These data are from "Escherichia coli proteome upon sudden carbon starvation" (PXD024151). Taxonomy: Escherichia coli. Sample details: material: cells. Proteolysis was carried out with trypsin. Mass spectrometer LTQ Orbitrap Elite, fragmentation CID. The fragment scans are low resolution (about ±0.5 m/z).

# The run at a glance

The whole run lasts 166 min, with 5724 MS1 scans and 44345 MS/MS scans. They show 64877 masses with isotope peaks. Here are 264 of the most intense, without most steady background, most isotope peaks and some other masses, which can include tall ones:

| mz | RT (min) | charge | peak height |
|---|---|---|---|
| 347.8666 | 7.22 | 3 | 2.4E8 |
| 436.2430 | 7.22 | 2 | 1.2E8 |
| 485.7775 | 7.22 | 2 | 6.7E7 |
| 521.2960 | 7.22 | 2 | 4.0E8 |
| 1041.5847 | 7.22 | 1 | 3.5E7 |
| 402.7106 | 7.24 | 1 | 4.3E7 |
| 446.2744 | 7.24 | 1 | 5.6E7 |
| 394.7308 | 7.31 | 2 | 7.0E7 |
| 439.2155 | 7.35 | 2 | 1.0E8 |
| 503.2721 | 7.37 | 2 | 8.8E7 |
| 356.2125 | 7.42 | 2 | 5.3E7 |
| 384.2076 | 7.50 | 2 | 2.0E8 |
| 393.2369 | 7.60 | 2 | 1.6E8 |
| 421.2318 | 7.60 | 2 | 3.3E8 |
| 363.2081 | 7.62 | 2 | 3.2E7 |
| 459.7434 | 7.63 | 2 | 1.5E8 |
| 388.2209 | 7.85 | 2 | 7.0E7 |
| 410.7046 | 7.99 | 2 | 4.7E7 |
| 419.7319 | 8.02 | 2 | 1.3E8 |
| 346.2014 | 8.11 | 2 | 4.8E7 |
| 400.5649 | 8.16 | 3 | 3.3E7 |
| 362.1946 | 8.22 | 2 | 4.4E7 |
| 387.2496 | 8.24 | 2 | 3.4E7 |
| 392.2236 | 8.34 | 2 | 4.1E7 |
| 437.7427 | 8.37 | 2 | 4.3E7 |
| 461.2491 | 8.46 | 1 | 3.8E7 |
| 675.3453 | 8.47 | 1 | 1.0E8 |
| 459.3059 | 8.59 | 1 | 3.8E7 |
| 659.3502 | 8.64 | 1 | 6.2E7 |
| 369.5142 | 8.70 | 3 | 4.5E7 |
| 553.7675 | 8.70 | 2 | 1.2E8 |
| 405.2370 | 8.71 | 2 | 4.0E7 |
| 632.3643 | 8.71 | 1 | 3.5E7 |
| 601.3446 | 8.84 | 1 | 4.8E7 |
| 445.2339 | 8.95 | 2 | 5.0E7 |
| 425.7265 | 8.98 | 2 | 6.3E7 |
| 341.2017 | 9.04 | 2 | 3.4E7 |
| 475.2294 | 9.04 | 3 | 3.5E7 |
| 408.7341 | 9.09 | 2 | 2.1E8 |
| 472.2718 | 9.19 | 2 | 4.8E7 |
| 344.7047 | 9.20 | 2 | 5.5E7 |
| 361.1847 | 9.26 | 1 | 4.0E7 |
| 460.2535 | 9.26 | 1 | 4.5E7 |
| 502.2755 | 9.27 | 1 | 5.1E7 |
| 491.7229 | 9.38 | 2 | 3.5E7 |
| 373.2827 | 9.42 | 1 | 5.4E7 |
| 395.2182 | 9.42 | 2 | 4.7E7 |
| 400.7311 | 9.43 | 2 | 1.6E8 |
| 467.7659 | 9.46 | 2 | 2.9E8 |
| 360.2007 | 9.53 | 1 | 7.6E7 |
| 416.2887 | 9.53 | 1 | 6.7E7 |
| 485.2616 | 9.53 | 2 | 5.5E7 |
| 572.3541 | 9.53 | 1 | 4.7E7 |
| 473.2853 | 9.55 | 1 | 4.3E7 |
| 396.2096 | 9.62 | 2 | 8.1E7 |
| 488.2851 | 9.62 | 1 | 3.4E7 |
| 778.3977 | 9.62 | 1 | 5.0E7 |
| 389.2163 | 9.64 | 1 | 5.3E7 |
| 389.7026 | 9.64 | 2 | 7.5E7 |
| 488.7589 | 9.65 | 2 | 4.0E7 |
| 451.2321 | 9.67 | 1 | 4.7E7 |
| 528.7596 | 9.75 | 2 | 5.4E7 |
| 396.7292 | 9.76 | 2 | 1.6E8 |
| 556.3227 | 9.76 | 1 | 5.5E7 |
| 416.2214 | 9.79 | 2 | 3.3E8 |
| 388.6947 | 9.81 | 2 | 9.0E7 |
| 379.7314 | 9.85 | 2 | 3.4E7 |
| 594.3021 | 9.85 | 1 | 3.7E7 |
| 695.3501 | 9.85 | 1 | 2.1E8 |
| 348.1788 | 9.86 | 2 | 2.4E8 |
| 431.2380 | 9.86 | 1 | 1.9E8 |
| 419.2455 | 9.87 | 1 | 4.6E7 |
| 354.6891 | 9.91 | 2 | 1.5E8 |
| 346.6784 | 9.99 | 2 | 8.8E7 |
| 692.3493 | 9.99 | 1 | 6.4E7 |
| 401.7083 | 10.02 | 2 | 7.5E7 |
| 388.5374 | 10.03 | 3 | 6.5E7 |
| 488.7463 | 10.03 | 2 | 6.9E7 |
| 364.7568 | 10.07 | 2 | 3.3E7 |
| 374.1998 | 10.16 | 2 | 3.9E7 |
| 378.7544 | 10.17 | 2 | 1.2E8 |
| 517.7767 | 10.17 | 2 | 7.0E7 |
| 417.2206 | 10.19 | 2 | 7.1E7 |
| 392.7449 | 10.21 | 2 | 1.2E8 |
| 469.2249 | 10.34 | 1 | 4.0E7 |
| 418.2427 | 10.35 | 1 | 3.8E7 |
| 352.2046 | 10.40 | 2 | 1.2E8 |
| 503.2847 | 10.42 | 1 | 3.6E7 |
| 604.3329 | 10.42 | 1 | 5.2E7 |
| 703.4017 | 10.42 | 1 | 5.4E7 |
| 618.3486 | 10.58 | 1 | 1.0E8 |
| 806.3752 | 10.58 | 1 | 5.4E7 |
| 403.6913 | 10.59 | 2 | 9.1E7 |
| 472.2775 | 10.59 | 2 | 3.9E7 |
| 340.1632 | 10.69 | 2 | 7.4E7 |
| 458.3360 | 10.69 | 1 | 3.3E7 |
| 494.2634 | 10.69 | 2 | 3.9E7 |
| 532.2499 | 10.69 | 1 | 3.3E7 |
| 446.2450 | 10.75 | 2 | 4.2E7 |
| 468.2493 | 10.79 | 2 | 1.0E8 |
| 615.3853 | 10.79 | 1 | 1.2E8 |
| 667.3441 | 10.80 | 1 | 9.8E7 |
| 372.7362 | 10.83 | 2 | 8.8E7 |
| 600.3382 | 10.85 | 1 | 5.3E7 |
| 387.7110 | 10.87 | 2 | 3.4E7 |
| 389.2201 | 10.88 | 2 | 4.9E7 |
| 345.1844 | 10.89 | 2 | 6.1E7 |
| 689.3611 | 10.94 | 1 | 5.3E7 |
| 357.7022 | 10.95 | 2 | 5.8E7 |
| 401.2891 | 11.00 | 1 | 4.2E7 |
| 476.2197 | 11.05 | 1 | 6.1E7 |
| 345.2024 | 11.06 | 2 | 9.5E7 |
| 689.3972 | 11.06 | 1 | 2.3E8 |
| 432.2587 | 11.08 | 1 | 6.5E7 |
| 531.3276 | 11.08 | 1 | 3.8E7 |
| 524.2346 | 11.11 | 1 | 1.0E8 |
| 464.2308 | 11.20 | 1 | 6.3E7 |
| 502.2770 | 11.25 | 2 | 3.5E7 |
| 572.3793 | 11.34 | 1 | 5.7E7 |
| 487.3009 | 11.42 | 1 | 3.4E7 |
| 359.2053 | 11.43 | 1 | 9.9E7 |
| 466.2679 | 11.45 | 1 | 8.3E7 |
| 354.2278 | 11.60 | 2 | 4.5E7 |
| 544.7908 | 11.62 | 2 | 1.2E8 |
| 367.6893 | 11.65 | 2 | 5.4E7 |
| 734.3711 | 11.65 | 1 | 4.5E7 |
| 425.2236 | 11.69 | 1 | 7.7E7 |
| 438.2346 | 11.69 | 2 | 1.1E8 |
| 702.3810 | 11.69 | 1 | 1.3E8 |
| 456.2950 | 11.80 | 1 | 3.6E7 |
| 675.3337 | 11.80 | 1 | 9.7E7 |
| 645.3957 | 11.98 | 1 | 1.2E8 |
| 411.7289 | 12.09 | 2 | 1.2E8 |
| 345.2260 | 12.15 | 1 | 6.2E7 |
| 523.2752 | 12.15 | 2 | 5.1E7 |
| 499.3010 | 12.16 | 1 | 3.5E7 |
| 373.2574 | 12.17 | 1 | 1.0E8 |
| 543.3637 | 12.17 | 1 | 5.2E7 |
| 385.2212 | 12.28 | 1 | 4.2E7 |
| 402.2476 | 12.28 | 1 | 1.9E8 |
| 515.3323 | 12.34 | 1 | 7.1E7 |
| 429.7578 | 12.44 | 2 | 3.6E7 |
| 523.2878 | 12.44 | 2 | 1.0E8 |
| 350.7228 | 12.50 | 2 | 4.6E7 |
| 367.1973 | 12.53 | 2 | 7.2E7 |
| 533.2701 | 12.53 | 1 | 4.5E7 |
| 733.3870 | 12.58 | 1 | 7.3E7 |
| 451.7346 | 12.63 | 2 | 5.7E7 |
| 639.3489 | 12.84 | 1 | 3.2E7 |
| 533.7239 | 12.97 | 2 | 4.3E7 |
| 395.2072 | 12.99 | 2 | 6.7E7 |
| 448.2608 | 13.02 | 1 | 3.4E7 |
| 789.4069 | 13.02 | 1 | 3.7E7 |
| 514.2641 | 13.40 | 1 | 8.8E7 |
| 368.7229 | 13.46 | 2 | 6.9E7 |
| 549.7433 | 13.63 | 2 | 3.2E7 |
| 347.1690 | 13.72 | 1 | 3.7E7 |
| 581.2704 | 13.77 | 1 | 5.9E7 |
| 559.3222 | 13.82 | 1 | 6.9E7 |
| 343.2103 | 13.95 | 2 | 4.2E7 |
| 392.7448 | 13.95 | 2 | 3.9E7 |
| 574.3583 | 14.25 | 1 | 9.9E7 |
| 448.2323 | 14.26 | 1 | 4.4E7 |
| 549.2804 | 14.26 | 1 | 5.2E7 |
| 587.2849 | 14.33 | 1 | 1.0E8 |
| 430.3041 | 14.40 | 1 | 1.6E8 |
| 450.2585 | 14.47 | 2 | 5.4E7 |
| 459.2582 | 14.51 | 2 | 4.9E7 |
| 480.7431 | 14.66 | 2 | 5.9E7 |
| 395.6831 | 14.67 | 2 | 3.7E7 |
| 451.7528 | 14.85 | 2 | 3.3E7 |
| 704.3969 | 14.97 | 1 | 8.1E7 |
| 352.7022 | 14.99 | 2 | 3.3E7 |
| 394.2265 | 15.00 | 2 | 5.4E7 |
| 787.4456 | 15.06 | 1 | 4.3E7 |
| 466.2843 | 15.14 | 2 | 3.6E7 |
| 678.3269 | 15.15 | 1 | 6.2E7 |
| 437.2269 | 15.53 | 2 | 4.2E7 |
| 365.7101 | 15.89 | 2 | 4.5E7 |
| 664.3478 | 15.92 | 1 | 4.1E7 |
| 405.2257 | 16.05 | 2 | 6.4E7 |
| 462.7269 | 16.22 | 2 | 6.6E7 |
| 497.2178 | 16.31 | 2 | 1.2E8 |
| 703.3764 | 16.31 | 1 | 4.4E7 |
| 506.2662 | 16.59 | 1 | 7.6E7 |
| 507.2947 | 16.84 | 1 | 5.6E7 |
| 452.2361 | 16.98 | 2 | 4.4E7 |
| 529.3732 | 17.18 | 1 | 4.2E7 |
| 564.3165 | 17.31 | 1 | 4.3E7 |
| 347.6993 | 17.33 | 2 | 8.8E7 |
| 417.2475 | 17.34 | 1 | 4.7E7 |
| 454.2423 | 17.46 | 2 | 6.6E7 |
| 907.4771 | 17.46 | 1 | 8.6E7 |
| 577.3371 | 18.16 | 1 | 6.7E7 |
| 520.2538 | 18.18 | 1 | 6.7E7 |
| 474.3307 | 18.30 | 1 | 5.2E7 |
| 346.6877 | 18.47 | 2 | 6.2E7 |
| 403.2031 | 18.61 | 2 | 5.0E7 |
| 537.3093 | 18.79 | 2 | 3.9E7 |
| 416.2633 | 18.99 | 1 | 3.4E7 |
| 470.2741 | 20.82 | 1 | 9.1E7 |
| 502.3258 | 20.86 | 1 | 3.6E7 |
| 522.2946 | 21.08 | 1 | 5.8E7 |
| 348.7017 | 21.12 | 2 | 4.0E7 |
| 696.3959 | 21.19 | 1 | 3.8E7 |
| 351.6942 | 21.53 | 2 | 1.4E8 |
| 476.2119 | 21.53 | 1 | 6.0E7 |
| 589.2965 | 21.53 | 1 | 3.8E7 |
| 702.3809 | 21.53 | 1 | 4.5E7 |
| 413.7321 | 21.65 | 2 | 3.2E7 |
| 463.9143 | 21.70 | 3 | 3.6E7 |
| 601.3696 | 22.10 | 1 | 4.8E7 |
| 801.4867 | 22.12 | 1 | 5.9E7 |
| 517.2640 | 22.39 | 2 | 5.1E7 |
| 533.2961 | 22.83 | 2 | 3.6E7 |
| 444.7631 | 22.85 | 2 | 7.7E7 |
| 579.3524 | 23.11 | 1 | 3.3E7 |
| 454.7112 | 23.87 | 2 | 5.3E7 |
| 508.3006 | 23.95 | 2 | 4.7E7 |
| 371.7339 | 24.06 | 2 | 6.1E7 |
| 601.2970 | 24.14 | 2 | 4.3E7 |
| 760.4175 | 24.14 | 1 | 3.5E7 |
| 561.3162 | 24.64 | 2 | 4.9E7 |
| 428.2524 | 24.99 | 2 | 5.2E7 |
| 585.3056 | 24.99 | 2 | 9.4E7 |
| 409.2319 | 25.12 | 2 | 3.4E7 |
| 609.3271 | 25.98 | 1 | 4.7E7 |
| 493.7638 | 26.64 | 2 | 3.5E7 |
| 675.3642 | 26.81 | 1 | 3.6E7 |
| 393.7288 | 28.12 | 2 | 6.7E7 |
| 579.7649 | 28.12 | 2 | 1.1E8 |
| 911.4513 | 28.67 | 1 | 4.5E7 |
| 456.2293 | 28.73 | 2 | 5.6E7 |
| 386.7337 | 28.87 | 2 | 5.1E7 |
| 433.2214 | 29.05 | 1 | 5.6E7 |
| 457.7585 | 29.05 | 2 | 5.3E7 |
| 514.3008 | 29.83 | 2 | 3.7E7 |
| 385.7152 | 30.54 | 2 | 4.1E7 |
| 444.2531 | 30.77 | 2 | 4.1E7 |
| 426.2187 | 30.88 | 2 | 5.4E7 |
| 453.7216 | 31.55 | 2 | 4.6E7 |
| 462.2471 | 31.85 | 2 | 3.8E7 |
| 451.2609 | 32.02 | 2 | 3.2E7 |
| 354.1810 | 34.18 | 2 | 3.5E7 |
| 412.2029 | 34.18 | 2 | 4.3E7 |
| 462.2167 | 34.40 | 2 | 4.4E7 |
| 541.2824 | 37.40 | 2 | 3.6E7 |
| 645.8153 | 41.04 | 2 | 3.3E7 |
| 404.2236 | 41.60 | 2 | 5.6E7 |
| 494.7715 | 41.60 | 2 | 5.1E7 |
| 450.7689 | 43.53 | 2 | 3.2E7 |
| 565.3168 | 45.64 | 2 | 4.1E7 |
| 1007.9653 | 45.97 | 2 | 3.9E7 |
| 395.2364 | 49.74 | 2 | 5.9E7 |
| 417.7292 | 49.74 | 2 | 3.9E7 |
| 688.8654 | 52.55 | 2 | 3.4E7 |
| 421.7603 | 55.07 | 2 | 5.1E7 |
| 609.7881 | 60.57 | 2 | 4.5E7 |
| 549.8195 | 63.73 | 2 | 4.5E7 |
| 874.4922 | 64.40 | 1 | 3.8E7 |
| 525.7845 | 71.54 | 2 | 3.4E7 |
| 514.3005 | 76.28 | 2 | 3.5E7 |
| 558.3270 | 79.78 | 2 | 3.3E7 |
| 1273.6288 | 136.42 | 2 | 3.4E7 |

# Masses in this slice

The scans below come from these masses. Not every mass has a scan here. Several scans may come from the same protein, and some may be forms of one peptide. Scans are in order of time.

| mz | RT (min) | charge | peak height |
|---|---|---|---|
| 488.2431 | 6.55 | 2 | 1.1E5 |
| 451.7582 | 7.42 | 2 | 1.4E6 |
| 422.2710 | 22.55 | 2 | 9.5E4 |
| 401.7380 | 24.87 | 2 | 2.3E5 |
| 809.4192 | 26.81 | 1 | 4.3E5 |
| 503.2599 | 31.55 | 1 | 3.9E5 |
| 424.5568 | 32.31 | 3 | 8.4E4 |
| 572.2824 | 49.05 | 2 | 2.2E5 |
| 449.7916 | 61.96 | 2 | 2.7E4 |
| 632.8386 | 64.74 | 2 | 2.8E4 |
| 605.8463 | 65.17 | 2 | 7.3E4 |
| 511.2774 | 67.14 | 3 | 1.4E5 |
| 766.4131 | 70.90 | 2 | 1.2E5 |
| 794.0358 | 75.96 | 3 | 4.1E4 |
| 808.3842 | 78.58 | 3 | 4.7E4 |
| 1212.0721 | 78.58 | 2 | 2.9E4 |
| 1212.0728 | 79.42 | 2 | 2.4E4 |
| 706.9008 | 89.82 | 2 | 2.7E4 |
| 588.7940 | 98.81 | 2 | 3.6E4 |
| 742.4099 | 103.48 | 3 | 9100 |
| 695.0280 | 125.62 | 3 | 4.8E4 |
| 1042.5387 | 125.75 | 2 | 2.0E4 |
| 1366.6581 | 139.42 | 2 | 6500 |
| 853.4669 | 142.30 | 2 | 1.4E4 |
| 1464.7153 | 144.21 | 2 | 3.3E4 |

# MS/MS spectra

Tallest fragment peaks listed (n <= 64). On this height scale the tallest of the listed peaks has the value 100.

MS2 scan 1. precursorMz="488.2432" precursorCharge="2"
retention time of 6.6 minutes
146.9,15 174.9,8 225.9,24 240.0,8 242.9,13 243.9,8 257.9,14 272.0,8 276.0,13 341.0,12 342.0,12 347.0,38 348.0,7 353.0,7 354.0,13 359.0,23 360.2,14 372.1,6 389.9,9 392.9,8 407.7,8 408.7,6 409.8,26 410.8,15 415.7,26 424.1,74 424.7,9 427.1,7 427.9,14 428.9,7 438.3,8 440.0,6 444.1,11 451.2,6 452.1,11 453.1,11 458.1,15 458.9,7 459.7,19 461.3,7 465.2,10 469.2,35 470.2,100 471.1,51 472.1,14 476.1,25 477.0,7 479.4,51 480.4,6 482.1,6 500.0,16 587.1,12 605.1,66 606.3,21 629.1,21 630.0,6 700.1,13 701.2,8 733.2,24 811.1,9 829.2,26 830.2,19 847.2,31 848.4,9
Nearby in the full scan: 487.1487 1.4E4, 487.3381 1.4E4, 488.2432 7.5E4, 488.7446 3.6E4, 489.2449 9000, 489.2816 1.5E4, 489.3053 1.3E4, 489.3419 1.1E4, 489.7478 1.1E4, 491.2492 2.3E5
Fragment assignments: 146.9 y1 +K; 276.0 y2 +E; 347.0 y3 +A; 476.1 y4 +E; 605.1 y5 +E; 733.2 y6 +K; 847.2 y7 +N; 424.1 y7++; 459.7 y8++ +A; 242.9 b3 +GAN; 500.0 b5 +KE; 629.1 b6 +E; 700.1 b7 +A; 829.2 b8 +E; 458.1 y4-H2O; 587.1 y5-H2O; 225.9 b3-NH3; 353.0 b4-H2O; 354.0 b4-NH3; 482.1 b5-H2O; 811.1 b8-H2O; 479.4 p-H2O++; 477.0 y4 isotope; 606.3 y5 isotope; 630.0 b6 isotope; 848.4 y7 isotope
Best match: GANKEEAEK
Assignment confidence: 0.99
From: Glutamine transport ATP-binding protein GlnQ (glnQ, P10346)

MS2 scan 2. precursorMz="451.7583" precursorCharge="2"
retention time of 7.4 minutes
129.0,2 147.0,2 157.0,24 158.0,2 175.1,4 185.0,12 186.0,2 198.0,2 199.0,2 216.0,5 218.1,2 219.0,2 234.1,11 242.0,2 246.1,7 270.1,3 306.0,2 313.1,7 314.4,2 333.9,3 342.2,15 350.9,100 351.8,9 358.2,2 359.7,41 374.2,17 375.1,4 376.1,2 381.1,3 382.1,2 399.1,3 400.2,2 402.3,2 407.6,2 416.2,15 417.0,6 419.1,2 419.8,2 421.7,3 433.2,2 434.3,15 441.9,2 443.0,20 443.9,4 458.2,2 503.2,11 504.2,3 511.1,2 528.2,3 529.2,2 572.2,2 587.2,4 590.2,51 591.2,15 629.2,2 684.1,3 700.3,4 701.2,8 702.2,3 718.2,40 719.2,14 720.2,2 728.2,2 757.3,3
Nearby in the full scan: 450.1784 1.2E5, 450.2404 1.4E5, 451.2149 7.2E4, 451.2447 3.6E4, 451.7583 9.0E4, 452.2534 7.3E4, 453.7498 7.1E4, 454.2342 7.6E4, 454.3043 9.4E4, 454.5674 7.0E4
Fragment assignments: 175.1 y1 +R; 246.1 y2 +A; 374.2 y3 +K; 503.2 y4 +E; 590.2 y5 +S; 718.2 y6 +Q; 359.7 y6++; 416.2 y7++ +I; 185.0 b2 +AI; 313.1 b3 +Q; 572.2 y5-H2O; 701.2 y6-NH3; 511.1 b5-H2O; 157.0 a2 or y1-H2O; 443.0 p-H2O++; 375.1 y3 isotope; 504.2 y4 isotope; 591.2 y5 isotope; 702.2 y6-NH3 isotope; 719.2 y6 isotope
Best match: AIQSEKAR
Assignment confidence: 0.99
From: Small ribosomal subunit protein bS20 (rpsT, P0A7U9)

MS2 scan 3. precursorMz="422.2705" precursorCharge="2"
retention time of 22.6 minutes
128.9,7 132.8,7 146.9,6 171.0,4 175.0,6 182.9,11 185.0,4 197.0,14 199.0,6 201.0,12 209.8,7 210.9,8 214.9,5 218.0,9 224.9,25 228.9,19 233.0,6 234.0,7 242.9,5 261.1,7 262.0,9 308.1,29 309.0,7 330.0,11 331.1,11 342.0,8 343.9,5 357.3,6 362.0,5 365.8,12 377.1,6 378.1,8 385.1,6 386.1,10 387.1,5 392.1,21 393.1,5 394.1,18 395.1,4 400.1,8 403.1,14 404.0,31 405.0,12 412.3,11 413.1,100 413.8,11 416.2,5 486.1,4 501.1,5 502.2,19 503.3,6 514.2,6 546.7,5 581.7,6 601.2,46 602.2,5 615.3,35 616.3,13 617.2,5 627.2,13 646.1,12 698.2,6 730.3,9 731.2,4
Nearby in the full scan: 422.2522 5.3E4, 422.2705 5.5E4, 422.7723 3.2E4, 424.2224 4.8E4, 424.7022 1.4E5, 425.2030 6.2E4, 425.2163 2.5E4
Fragment assignments: 146.9 y1 +K; 403.1 y3 +QK; 502.2 y4 +V; 615.3 y5 +L; 308.1 y5++; 730.3 y6 +D; 365.8 y6++; 228.9 b2 +LD; 342.0 b3 +L; 385.1 y3-H2O; 386.1 y3-NH3; 210.9 b2-H2O; 201.0 a2; 413.1 p-H2O++; 503.3 y4 isotope; 616.3 y5 isotope; 731.2 y6 isotope
Best match: LDLVQKK
Assignment confidence: 0.98
From: DNA polymerase III subunit epsilon (dnaQ, P03007)

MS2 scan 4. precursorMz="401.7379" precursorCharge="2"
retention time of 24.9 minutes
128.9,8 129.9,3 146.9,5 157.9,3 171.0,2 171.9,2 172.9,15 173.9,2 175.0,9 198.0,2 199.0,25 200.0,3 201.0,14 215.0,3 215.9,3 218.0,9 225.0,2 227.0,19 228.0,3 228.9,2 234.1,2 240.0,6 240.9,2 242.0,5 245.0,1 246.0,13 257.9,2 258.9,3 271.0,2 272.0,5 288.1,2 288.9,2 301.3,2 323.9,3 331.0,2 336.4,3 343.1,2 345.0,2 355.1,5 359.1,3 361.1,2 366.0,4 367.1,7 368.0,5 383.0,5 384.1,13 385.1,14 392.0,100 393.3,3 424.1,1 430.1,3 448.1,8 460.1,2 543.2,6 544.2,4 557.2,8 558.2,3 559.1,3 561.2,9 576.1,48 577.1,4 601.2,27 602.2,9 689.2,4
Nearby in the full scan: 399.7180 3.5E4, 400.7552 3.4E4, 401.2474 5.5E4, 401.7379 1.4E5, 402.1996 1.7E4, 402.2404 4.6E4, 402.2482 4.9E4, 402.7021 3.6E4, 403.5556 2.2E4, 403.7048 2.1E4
Fragment assignments: 146.9 y1 +K; 246.0 y2 +V; 448.1 y4 +SD; 576.1 y5 +Q; 689.2 y6 +L; 227.0 b2 +LL; 355.1 b3 +Q; 557.2 b5 +SD; 128.9 y1-H2O; 430.1 y4-H2O; 559.1 y5-NH3; 199.0 a2; 577.1 y5 isotope
Best match: LLQSDVK
Assignment confidence: 0.99
From: Transcription-repair-coupling factor (mfd, P30958)

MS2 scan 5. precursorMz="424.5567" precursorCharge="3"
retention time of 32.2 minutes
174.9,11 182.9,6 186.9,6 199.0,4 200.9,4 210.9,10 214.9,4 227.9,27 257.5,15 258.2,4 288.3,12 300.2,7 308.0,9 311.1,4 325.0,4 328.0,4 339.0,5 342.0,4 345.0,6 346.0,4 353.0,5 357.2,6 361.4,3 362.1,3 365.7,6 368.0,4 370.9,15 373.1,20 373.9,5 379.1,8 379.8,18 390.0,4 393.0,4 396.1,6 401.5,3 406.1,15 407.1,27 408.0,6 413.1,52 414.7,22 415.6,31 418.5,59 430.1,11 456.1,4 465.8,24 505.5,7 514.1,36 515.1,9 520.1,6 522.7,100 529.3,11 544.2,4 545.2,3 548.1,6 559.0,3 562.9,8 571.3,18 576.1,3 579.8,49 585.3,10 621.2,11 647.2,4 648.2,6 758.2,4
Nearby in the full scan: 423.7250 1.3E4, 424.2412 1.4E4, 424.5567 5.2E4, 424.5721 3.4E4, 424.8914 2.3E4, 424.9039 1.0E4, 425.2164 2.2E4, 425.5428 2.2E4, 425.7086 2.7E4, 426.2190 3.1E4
Fragment assignments: 430.1 y7++; 465.8 y8++ +A; 522.7 y9++ +N; 579.8 y10++ +N; 227.9 b2 +LN; 413.1 b4 +NA; 418.5 p-H2O+++
Best match: LNNAPADSWRK
Assignment confidence: 0.99
From: Protein YhgF (yhgF, P46837)

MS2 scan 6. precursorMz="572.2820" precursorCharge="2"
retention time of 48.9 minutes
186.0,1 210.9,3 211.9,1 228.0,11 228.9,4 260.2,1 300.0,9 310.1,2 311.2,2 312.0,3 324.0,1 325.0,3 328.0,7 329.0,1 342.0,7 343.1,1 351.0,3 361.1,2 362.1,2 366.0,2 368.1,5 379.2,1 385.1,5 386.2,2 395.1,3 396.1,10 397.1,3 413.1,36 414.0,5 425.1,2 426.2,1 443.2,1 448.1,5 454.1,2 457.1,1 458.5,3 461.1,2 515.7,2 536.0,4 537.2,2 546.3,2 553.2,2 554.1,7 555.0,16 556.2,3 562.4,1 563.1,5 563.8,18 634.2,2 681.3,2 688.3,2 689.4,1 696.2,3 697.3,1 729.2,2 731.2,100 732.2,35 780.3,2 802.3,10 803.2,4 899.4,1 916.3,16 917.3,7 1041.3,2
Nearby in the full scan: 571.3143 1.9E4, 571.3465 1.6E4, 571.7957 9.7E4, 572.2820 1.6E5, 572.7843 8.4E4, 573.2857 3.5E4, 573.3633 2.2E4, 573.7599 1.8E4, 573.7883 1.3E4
Compared with scan 5, this peptide measures about 128.10 Da lighter. Shared peaks include scan 5's b2 and b4. Moved by the same mass, divided by the ion's charge: that scan's y10++ to 515.7 (y9++ here).
Fragment assignments: 361.1 y2 +WR; 448.1 y3 +S; 634.2 y5 +AD; 731.2 y6 +P; 802.3 y7 +A; 916.3 y8 +N; 515.7 y9++ +N; 228.0 b2 +LN; 342.0 b3 +N; 413.1 b4 +A; 696.2 b7 +PAD; 210.9 b2-NH3; 325.0 b3-NH3; 395.1 b4-H2O; 396.1 b4-NH3; 385.1 a4; 553.2 a6; 397.1 b4-NH3 isotope; 414.0 b4 isotope; 697.3 b7 isotope; 732.2 y6 isotope; 803.2 y7 isotope; 917.3 y8 isotope
Best match: LNNAPADSWR
Assignment confidence: 0.99
From: Protein YhgF (yhgF, P46837)

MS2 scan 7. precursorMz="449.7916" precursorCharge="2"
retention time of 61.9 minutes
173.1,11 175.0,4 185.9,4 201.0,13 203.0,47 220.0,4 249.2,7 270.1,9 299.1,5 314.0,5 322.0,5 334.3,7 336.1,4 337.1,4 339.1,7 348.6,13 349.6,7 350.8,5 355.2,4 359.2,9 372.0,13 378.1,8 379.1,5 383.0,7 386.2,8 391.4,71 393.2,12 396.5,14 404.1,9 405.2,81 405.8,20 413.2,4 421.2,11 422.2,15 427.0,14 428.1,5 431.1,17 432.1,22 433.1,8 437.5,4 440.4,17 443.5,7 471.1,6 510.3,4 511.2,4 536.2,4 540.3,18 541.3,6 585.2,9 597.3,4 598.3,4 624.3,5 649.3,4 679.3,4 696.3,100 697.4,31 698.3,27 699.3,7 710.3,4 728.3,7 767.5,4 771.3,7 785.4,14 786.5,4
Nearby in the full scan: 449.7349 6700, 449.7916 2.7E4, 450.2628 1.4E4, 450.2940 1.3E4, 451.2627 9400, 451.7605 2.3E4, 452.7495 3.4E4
Fragment assignments: 203.0 y2 +IA; 359.2 y4 +GV; 728.3 y7 +KQL; 785.4 y8 +G; 393.2 y8++; 299.1 b3 +IGK; 427.0 b4 +Q; 540.3 b5 +L; 597.3 b6 +G; 696.3 b7 +V; 348.6 b7++; 405.2 b8++ +I; 679.3 b7-NH3; 428.1 b4 isotope; 541.3 b5 isotope; 697.4 b7 isotope; 786.5 y8 isotope
Best match: IGKQLGVIA
Assignment confidence: 0.99
From: 2-amino-3-ketobutyrate coenzyme A ligase (kbl, P0AB78)

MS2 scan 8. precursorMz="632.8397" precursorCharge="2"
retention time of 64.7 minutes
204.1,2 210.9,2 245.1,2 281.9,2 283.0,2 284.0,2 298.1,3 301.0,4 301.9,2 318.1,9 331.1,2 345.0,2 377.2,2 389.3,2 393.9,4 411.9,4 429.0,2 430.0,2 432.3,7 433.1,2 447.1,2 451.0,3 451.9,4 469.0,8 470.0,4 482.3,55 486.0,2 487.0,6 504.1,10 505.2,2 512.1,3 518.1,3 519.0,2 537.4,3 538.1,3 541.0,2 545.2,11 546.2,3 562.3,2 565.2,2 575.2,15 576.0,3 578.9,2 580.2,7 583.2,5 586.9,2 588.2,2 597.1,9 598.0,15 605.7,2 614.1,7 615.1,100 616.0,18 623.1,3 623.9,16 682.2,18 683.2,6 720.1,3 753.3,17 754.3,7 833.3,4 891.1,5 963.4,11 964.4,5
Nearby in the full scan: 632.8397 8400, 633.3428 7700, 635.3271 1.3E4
Fragment assignments: 331.1 y3 +GVR; 545.2 y5 +LT; 682.2 y6 +H; 753.3 y7 +A; 377.2 y7++; 963.4 y9 +PI; 482.3 y9++; 575.2 y11++ +GE; 512.1 b5; 583.2 b6 +A; 720.1 b7 +H; 833.3 b8 +L; 284.0 b3-H2O; 565.2 b6-H2O; 623.9 p-H2O++; 546.2 y5 isotope; 683.2 y6 isotope; 754.3 y7 isotope; 964.4 y9 isotope
Best match: DGEPIAHLTGVR
Assignment confidence: 0.99
From: Release factor glutamine methyltransferase (prmC, P0ACC1)

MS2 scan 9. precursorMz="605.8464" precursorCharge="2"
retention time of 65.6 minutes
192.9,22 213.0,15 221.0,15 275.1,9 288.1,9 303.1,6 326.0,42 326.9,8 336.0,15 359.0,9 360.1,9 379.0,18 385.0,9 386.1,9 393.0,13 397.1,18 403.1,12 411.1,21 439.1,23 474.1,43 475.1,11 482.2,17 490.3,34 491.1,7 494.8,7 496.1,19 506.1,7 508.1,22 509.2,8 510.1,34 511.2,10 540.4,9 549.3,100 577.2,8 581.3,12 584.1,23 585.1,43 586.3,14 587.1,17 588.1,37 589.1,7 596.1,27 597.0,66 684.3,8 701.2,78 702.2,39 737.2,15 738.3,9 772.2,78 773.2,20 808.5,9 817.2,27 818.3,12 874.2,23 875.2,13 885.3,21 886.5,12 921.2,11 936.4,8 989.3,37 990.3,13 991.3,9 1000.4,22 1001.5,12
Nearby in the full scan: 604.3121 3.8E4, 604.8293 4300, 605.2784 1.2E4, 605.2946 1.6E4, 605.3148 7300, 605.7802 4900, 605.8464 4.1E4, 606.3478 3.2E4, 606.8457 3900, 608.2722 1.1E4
Fragment assignments: 275.1 y2 +QK; 403.1 y3 +Q; 474.1 y4 +A; 701.2 y6 +VQ; 772.2 y7 +A; 885.3 y8 +L; 1000.4 y9 +D; 549.3 y10++ +P; 326.0 b3 +LPD; 439.1 b4 +L; 510.1 b5 +A; 737.2 b7 +VQ; 936.4 b9 +AQ; 385.0 y3-H2O; 585.1 y5-NH3; 684.3 y6-NH3; 411.1 a4; 482.2 a5; 597.0 p-H2O++; 475.1 y4 isotope; 511.2 b5 isotope; 586.3 y5-NH3 isotope; 702.2 y6 isotope; 738.3 b7 isotope; 773.2 y7 isotope; 886.5 y8 isotope; 1001.5 y9 isotope
Best match: LPDLAVQAQQK
Assignment confidence: 0.99
From: Transcription-repair-coupling factor (mfd, P30958)

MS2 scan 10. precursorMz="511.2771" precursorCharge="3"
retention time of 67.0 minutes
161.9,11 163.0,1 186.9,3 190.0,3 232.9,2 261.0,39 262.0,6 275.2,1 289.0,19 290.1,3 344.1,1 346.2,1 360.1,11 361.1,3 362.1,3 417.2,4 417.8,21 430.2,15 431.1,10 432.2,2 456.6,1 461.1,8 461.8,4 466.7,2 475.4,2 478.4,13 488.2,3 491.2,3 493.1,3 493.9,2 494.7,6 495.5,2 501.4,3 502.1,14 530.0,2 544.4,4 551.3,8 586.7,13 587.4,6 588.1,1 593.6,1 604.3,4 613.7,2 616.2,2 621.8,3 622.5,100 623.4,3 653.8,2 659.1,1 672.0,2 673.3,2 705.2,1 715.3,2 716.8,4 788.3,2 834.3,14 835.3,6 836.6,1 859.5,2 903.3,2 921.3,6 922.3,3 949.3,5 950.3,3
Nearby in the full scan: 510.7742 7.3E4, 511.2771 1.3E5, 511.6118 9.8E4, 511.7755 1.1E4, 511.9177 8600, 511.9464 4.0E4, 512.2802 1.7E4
Fragment assignments: 417.2 y4; 488.2 y5 +A; 616.2 y6 +K; 430.2 y9++ +AGD; 494.7 y10++ +E; 551.3 y11++ +I; 586.7 y12++ +A; 622.5 y13++ +A; 289.0 b2 +(+26.02)-VY; 360.1 b3 +A; 673.3 b6 +AIE; 261.0 a2; 361.1 b3 isotope
Best match: (+26.02)-VYAAIEAGDKAAAQK
Assignment confidence: 0.75
From: Small ribosomal subunit protein bS20 (rpsT, P0A7U9), if the peptide is right

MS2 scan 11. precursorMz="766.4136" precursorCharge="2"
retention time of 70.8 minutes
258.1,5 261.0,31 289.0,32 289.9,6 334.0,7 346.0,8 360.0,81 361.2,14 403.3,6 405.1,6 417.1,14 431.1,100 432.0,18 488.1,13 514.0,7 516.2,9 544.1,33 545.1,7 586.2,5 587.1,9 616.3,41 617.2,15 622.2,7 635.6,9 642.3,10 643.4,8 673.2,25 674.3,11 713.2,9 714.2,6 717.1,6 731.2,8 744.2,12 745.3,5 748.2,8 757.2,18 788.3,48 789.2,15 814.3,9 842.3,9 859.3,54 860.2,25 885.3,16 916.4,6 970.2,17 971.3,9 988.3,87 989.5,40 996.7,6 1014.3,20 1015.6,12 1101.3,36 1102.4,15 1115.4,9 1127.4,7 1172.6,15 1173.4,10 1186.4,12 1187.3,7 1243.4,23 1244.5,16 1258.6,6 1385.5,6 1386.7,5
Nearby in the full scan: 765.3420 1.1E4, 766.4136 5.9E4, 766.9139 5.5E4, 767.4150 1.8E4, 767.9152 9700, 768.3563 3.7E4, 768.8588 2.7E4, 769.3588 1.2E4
Fragment assignments: 346.0 y3 +AQK; 417.1 y4 +A; 488.1 y5 +A; 616.3 y6 +K; 731.2 y7 +D; 788.3 y8 +G; 859.3 y9 +A; 988.3 y10 +E; 1101.3 y11 +I; 1172.6 y12 +A; 1243.4 y13 +A; 622.2 y13++; 289.0 b2 +(+26.02)-VY; 360.0 b3 +A; 431.1 b4 +A; 544.1 b5 +I; 673.2 b6 +E; 744.2 b7 +A; 916.4 b9 +GD; 1115.4 b11 +KA; 1186.4 b12 +A; 1385.5 b14 +AQ; 258.1 y2-NH3; 713.2 y7-H2O; 842.3 y9-NH3; 970.2 y10-H2O; 261.0 a2; 516.2 a5; 757.2 p-H2O++; 361.2 b3 isotope; 432.0 b4 isotope; 545.1 b5 isotope; 617.2 y6 isotope; 674.3 b6 isotope; 745.3 b7 isotope; 789.2 y8 isotope; 860.2 y9 isotope; 989.5 y10 isotope; 1102.4 y11 isotope; 1173.4 y12 isotope; 1187.3 b12 isotope; 1244.5 y13 isotope; 1386.7 b14 isotope
Best match: (+26.02)-VYAAIEAGDKAAAQK
Assignment confidence: 0.85
From: Small ribosomal subunit protein bS20 (rpsT, P0A7U9)

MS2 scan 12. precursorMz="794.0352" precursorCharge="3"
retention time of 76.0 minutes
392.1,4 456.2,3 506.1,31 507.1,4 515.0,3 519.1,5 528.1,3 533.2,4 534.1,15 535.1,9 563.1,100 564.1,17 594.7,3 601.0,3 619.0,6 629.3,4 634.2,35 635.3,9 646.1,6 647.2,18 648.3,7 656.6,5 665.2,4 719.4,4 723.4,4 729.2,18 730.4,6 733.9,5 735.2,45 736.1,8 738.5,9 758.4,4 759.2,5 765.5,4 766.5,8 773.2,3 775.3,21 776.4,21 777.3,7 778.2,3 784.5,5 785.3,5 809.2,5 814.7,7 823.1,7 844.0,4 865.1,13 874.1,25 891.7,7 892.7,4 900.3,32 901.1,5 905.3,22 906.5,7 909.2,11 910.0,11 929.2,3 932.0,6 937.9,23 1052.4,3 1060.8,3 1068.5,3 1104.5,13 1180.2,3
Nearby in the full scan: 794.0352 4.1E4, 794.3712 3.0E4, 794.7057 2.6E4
Fragment assignments: 506.1 y4; 563.1 y5 +G; 634.2 y6 +A; 735.2 y7 +T; 905.3 y9 +GI; 1068.5 y10 +Y; 1060.8 y19++; 1104.5 y20++ +S; 519.1 b6; 656.6 b12++; 738.5 b13++ +Y; 766.5 b14++ +G; 874.1 b16++ +IT; 909.2 b17++ +A; 937.9 b18++ +G; 900.3 b17-H2O++; 729.2 y13++ or b13-H2O++; 507.1 y4 isotope; 564.1 y5 isotope; 635.3 y6 isotope; 736.1 y7 isotope
Best match: TASSGDYNKN(-17.03)QYYGITAGPAYR
Assignment confidence: 0.45
Alternative assignments: TASSGDYN(-17.03)KNQYYGITAGPAYR 0.15; TASSGDYNKNQ(-17.03)YYGITAGPAYR 0.10
The fragments leave the site open.
From: Outer membrane protein X (ompX, P0A919), if the peptide is right

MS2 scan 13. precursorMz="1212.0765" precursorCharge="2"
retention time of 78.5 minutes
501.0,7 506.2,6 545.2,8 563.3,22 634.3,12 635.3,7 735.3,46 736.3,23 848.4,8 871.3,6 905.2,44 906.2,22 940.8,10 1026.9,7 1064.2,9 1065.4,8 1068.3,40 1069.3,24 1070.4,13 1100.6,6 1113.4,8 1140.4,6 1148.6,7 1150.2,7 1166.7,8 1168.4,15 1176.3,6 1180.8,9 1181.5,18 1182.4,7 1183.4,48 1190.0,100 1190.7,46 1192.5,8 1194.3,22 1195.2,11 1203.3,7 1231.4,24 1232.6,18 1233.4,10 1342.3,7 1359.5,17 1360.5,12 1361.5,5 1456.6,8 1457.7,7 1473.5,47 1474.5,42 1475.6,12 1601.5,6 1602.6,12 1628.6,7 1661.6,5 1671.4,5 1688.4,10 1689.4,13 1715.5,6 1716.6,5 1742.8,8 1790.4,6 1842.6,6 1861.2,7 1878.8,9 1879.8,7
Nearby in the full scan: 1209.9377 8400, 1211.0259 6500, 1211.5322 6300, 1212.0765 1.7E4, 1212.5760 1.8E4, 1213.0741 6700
Fragment assignments: 506.2 y4; 563.3 y5 +G; 634.3 y6 +A; 735.3 y7 +T; 848.4 y8 +I; 905.2 y9 +G; 1068.3 y10 +Y; 1231.4 y11 +Y; 1359.5 y12 +Q; 1473.5 y13 +N; 1601.5 y14 +K; 1878.8 y16 +YN; 1113.4 y20++; 1148.6 y21++ +A; 1064.2 b10; 1192.5 b11 +Q; 1688.4 b15; 1456.6 y13-NH3; 1842.6 b17-H2O; 736.3 y7 isotope; 906.2 y9 isotope; 1069.3 y10 isotope; 1232.6 y11 isotope; 1360.5 y12 isotope; 1457.7 y13-NH3 isotope; 1474.5 y13 isotope; 1879.8 y16 isotope
Best match: (+26.02)-TASSGDYNKNQYYGITAGPAYR
Assignment confidence: 0.85
From: Outer membrane protein X (ompX, P0A919)

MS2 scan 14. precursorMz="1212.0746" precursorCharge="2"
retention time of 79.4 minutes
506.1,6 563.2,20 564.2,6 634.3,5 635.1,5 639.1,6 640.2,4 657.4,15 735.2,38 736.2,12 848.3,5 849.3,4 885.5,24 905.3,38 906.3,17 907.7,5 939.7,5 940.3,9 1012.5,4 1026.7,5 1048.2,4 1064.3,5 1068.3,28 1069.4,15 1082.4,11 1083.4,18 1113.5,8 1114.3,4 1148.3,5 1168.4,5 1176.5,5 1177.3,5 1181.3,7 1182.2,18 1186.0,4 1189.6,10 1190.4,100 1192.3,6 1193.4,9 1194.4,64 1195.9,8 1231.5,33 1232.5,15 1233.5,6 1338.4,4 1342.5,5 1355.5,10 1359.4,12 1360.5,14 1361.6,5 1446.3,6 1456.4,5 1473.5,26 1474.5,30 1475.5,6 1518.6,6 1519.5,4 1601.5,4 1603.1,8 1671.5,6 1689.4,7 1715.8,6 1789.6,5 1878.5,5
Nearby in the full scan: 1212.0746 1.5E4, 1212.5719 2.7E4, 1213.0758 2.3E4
The same precursor as scan 13. Shared peaks include that scan's y7, y8, y9, y10, y11, y12, y13 and y21++.
Fragment assignments: 506.1 y4; 563.2 y5 +G; 634.3 y6 +A; 735.2 y7 +T; 848.3 y8 +I; 905.3 y9 +G; 1068.3 y10 +Y; 1231.5 y11 +Y; 1359.4 y12 +Q; 1473.5 y13 +N; 1715.8 y15 +NK; 940.3 y16++ +Y; 1148.3 y21++; 1064.3 b10; 1192.3 b11 +Q; 1355.5 b12 +Y; 1518.6 b13 +Y; 1789.6 b16 +GIT; 1342.5 y12-NH3; 1338.4 b12-NH3; 1671.5 b15-NH3; 564.2 y5 isotope; 736.2 y7 isotope; 906.3 y9 isotope; 1069.4 y10 isotope; 1232.5 y11 isotope; 1474.5 y13 isotope; 1519.5 b13 isotope
Best match: (+26.02)-TASSGDYNKNQYYGITAGPAYR
Assignment confidence: 0.85
From: Outer membrane protein X (ompX, P0A919)

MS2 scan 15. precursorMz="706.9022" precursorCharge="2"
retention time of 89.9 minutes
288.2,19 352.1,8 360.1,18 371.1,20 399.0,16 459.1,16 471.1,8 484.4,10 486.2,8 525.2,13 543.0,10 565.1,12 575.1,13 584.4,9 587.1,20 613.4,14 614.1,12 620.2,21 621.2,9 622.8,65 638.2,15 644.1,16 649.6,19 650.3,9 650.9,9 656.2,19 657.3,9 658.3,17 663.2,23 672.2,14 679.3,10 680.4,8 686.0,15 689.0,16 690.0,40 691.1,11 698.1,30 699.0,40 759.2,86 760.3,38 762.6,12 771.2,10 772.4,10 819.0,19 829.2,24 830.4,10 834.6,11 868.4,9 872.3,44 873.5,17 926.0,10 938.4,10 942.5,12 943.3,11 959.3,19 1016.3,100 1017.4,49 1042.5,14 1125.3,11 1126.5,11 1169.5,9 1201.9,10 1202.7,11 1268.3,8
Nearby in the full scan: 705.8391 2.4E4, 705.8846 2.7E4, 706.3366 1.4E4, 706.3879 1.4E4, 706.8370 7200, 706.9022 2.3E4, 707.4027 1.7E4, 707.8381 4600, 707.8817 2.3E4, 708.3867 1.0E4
Fragment assignments: 288.2 y2 +LR; 644.1 y6; 772.4 y7 +Q; 829.2 y8 +G; 942.5 y9 +I; 1169.5 y11 +QV; 471.1 b4; 584.4 b5 +I; 868.4 b8 +GQV; 1125.3 b11 +AAD; 698.1 p-H2O++; 830.4 y8 isotope
Best match: DKQVIGQVAADLR
Assignment confidence: 0.85
From: Large ribosomal subunit protein uL6 (rplF, P0AG57)

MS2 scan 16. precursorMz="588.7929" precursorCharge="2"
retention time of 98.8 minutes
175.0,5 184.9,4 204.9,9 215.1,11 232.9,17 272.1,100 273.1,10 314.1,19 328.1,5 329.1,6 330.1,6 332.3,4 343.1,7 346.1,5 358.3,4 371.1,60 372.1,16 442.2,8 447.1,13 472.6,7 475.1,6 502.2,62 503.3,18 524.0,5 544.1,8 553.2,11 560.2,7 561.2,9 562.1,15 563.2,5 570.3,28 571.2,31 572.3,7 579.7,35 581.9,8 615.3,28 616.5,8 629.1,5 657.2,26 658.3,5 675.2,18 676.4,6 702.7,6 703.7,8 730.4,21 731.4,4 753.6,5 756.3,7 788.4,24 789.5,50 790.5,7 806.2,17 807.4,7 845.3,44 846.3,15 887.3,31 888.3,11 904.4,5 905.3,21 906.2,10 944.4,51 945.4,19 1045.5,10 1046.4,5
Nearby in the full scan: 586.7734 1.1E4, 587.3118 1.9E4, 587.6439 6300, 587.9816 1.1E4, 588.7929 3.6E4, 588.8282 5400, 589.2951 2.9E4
Fragment assignments: 175.0 y1 +R; 272.1 y2 +P; 371.1 y3 +V; 502.2 y4 +M; 615.3 y5 +I; 730.4 y6 +D; 845.3 y7 +D; 944.4 y8 +V; 472.6 y8++; 1045.5 y9 +T; 232.9 b2 +MT; 447.1 b4 +VD; 562.1 b5 +D; 675.2 b6 +I; 806.2 b7 +M; 905.3 b8 +V; 314.1 b3-H2O; 544.1 b5-H2O; 657.2 b6-H2O; 887.3 b8-H2O; 204.9 a2; 579.7 p-H2O++; 372.1 y3 isotope; 503.3 y4 isotope; 563.2 b5 isotope; 616.5 y5 isotope; 658.3 b6-H2O isotope; 676.4 b6 isotope; 731.4 y6 isotope; 807.4 b7 isotope; 846.3 y7 isotope; 888.3 b8-H2O isotope; 906.2 b8 isotope; 945.4 y8 isotope; 1046.4 y9 isotope
Best match: MTVDDIMVPR
Assignment confidence: 0.99
From: UPF0053 inner membrane protein YfjD (yfjD, P37908)

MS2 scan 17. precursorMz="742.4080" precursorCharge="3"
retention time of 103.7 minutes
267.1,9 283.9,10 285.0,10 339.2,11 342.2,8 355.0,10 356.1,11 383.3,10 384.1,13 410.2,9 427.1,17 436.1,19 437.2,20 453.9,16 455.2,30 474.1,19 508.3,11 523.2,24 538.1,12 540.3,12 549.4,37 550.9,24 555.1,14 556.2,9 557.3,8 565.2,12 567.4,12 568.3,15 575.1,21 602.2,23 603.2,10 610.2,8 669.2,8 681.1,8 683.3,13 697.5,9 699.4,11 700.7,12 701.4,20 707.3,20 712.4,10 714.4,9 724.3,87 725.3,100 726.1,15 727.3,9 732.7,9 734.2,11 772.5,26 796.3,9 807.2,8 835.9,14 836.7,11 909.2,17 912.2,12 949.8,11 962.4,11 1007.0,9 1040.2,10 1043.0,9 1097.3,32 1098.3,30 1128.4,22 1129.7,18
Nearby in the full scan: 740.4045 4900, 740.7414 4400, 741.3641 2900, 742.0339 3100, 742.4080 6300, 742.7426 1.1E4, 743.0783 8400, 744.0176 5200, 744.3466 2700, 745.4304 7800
Against scan 9, this peptide measures about 1014.52 Da heavier. Shared peaks include that scan's y4, y6, y7 and y10++.
Fragment assignments: 474.1 y4; 602.2 y5 +Q; 701.4 y6 +V; 772.5 y7 +A; 1097.3 y10 +PDL; 549.4 y10++; 807.2 y14++; 835.9 y15++ +G; 555.1 b6; 508.3 b10++; 1128.4 b11 +L; 912.2 b18++; 1040.2 b20++ +QQ; 683.3 y6-H2O; 342.2 y6-H2O++; 538.1 b6-NH3; 725.3 y13-NH3++ or y13-H2O++; 603.2 y5 isotope
Best match: AANANLGFQKLPDLAVQAQQK
Assignment confidence: 0.99
From: Transcription-repair-coupling factor (mfd, P30958)

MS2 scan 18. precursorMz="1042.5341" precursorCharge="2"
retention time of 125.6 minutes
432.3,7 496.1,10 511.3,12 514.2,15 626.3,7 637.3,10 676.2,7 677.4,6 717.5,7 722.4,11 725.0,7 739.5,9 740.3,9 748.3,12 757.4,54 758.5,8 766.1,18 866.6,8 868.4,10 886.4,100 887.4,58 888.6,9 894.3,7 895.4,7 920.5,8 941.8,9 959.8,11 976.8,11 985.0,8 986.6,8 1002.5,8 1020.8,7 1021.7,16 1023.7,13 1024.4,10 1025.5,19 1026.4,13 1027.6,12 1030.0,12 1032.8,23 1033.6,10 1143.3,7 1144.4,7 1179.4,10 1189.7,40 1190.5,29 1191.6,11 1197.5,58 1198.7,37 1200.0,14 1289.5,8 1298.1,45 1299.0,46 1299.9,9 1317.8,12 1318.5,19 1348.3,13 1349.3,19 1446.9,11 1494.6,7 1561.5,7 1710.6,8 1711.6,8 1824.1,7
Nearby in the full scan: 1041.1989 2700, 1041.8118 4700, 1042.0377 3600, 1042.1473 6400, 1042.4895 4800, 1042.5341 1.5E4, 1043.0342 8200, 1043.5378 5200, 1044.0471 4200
Fragment assignments: 886.4 y8; 1189.7 y11 +FGV; 1317.8 y12 +K; 1446.9 y13 +E; 637.3 b6; 894.3 b8 +EK; 1197.5 b11 +FGV; 1494.6 b14 +PTV; 1025.5 y10-NH3; 748.3 b7-H2O; 1024.4 b9-NH3; 1032.8 p-H2O++; 887.4 y8 isotope; 1026.4 y10-NH3 isotope; 1190.5 y11 isotope; 1198.7 b11 isotope
Best match: ASDFTDEKFGVPTVTDIIK picked at isotope +1
Assignment confidence: 0.85
From: Protein YhgF (yhgF, P46837)

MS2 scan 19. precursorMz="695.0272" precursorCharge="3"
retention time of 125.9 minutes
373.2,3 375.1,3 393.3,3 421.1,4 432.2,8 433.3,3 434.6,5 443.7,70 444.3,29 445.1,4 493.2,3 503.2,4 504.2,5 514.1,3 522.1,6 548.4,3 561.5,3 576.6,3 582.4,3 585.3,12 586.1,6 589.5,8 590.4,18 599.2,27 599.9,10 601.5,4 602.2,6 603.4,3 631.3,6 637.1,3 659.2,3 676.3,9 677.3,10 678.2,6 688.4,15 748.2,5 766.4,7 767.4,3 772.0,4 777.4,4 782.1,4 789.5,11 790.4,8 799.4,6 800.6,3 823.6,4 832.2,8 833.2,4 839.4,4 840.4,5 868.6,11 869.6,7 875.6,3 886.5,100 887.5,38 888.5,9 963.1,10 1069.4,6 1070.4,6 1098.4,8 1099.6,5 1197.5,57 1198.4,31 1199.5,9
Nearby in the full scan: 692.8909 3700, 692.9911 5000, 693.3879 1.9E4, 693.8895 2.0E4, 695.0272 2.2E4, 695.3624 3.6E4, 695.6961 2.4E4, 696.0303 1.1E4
Fragment assignments: 373.2 y3 +IIK; 589.5 y5 +TD; 688.4 y6 +V; 789.5 y7 +T; 886.5 y8 +P; 443.7 y8++; 832.2 y15++; 963.1 y17++ +DF; 421.1 b4; 637.1 b6 +TD; 766.4 b7 +E; 1098.4 b10 +KFG; 1197.5 b11 +V; 599.2 b11++; 868.6 y8-H2O; 504.2 b5-H2O; 590.4 b11-H2O++; 767.4 b7 isotope; 869.6 y8-H2O isotope; 887.5 y8 isotope; 1099.6 b10 isotope; 1198.4 b11 isotope
Best match: ASDFTDEKFGVPTVTDIIK
Assignment confidence: 0.99
From: Protein YhgF (yhgF, P46837)

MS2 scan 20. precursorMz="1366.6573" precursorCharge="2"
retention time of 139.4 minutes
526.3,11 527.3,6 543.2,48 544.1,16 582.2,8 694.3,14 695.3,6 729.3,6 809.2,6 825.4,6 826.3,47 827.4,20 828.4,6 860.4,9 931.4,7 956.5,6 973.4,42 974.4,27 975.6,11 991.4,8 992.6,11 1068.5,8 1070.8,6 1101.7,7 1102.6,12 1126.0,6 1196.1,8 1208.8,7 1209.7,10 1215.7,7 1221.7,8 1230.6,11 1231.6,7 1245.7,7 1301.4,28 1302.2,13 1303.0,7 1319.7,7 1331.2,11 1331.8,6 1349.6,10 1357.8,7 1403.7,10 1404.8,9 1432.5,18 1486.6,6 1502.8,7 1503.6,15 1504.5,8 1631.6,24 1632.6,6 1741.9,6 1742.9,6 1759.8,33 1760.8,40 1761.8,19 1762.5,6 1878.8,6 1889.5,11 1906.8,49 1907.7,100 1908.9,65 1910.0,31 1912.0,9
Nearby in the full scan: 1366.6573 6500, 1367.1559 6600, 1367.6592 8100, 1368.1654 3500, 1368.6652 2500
Fragment assignments: 543.2 y5; 729.3 y6 +W; 826.3 y7 +P; 973.4 y8 +F; 1230.6 y10 +EQ; 1301.4 y11 +A; 1331.2 y22++; 991.4 b8; 1502.8 b13; 1631.6 b14 +E; 1759.8 b15 +Q; 1906.8 b16 +F; 526.3 y5-NH3; 809.2 y7-NH3; 956.5 y8-NH3; 1878.8 a16; 1357.8 p-H2O++; 544.1 y5 isotope; 827.4 y7 isotope; 1231.6 y10 isotope; 1632.6 b14 isotope; 1760.8 b15 isotope
Best match: ALQNYYHTPELTAEQFPWPEALN
Assignment confidence: 0.90
From: Elongation factor P lysine hydroxylase (epmC, P76938)

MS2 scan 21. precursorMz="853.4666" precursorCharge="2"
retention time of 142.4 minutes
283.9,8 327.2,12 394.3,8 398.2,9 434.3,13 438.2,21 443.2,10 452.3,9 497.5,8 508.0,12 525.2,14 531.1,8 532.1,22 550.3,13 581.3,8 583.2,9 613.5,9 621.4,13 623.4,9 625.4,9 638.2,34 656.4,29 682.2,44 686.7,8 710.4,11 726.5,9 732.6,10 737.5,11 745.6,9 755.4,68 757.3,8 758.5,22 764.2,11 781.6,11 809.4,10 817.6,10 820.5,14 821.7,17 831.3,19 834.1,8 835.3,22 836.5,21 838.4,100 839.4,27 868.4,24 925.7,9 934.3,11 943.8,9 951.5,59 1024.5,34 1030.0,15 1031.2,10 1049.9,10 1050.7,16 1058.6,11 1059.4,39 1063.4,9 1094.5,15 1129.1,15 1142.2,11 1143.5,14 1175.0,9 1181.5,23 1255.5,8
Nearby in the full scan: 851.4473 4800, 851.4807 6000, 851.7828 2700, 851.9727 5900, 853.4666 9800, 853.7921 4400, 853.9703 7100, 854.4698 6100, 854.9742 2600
Fragment assignments: 452.3 y4; 581.3 y5 +E; 682.2 y6 +T; 838.4 y8 +GV; 951.5 y9 +I; 1050.7 y10 +V; 1181.5 y11 +M; 438.2 b4; 525.2 b5 +S; 656.4 b6 +M; 755.4 b7 +V; 868.4 b8 +I; 1024.5 b10 +GV; 638.2 b6-H2O; 839.4 y8 isotope
Best match: (+26.02)-ALLNSMVIGVTEGFTK
Assignment confidence: 0.85
From: Large ribosomal subunit protein uL6 (rplF, P0AG57)

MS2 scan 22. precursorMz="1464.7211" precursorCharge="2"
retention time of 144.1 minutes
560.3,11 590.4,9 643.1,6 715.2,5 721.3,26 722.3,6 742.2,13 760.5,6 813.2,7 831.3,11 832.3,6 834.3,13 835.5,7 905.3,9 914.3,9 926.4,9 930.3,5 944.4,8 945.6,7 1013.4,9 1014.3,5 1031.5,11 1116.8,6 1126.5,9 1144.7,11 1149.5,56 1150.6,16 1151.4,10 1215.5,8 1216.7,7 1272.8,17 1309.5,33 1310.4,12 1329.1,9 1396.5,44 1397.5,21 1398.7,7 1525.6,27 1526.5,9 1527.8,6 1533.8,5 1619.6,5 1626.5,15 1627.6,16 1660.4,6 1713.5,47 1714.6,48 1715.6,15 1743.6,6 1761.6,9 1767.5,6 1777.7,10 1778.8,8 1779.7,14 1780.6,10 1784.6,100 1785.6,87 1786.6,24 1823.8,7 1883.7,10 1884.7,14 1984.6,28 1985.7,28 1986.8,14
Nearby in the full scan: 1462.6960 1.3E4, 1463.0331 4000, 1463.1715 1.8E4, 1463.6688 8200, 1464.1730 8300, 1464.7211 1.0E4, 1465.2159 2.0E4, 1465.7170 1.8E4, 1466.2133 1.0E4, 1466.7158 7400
Fragment assignments: 590.4 y5; 721.3 y6 +M; 834.3 y7 +I; 905.3 y8 +A; 1149.5 y10 +PF; 1309.5 y11 +C(+57.02); 1396.5 y12 +S; 1525.6 y13 +E; 1626.5 y14 +T; 1713.5 y15 +S; 1784.6 y16 +A; 1883.7 y17 +V; 1984.6 y18 +T; 1272.8 y23++; 1329.1 y24++ +I; 831.3 b8; 944.4 b9 +I; 1215.5 b12 +TVA; 1619.6 b16; 1779.7 b17 +C(+57.02); 1767.5 y16-NH3; 813.2 b8-H2O; 926.4 b9-H2O; 1126.5 b11-H2O; 1761.6 b17-H2O; 722.3 y6 isotope; 832.3 b8 isotope; 835.5 y7 isotope; 1150.6 y10 isotope; 1216.7 b12 isotope; 1310.4 y11 isotope; 1397.5 y12 isotope; 1526.5 y13 isotope; 1627.6 y14 isotope; 1714.6 y15 isotope; 1780.6 b17 isotope; 1785.6 y16 isotope; 1985.7 y18 isotope
Best match: VTAIPSDFITVASTESC(+57.02)PFAIMANEEK
Assignment confidence: 0.90
From: GMP synthase [glutamine-hydrolyzing] (guaA, P04079)

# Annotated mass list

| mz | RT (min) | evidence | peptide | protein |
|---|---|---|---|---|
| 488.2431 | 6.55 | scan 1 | GANKEEAEK | glnQ |
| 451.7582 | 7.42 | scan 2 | AIQSEKAR | rpsT |
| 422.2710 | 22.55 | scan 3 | LDLVQKK | dnaQ |
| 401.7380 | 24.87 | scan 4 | LLQSDVK | mfd |
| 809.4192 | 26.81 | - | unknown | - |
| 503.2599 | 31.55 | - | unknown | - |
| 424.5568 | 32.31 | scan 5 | LNNAPADSWRK | yhgF |
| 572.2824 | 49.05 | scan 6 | LNNAPADSWR | yhgF |
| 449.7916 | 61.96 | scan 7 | IGKQLGVIA | kbl |
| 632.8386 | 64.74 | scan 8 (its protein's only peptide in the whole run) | DGEPIAHLTGVR | prmC (rests on one peptide) |
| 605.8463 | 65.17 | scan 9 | LPDLAVQAQQK | mfd |
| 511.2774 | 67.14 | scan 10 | (+26.02)-VYAAIEAGDKAAAQK (uncertain) | rpsT, if the peptide is right |
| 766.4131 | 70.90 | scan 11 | (+26.02)-VYAAIEAGDKAAAQK | rpsT |
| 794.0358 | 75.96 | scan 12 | TASSGDYNKN(-17.03)QYYGITAGPAYR (only a guess) | ompX, if the peptide is right |
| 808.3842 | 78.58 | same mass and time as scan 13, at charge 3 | (+26.02)-TASSGDYNKNQYYGITAGPAYR | ompX |
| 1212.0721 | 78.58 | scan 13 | (+26.02)-TASSGDYNKNQYYGITAGPAYR | ompX |
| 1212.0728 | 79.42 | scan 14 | (+26.02)-TASSGDYNKNQYYGITAGPAYR | ompX |
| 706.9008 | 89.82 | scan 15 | DKQVIGQVAADLR | rplF |
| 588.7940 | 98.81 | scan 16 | MTVDDIMVPR | yfjD |
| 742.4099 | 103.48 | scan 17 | AANANLGFQKLPDLAVQAQQK | mfd |
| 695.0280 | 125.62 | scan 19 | ASDFTDEKFGVPTVTDIIK | yhgF |
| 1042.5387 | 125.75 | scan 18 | ASDFTDEKFGVPTVTDIIK picked at isotope +1 | yhgF |
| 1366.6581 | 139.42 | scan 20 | ALQNYYHTPELTAEQFPWPEALN | epmC |
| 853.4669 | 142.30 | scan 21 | (+26.02)-ALLNSMVIGVTEGFTK | rplF |
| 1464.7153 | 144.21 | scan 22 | VTAIPSDFITVASTESC(+57.02)PFAIMANEEK | guaA |

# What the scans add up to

- Scans 2 and 11: 2 peptides of Small ribosomal subunit protein bS20 (rpsT, P0A7U9). These scans cover residues 11-18 and 35-49 of its 87 residues. Scan 10 may belong here too.
- Scans 4, 9 and 17: 3 peptides of Transcription-repair-coupling factor (mfd, P30958). These scans cover residues 348-368 and 713-719 of its 1148 residues.
- Scans 5, 6, 18 and 19: 3 peptides of Protein YhgF (yhgF, P46837). These scans cover residues 266-276 and 602-620 of its 773 residues.
- Scans 15 and 21: 2 peptides of Large ribosomal subunit protein uL6 (rplF, P0AG57). These scans cover residues 70-85 and 137-149 of its 177 residues.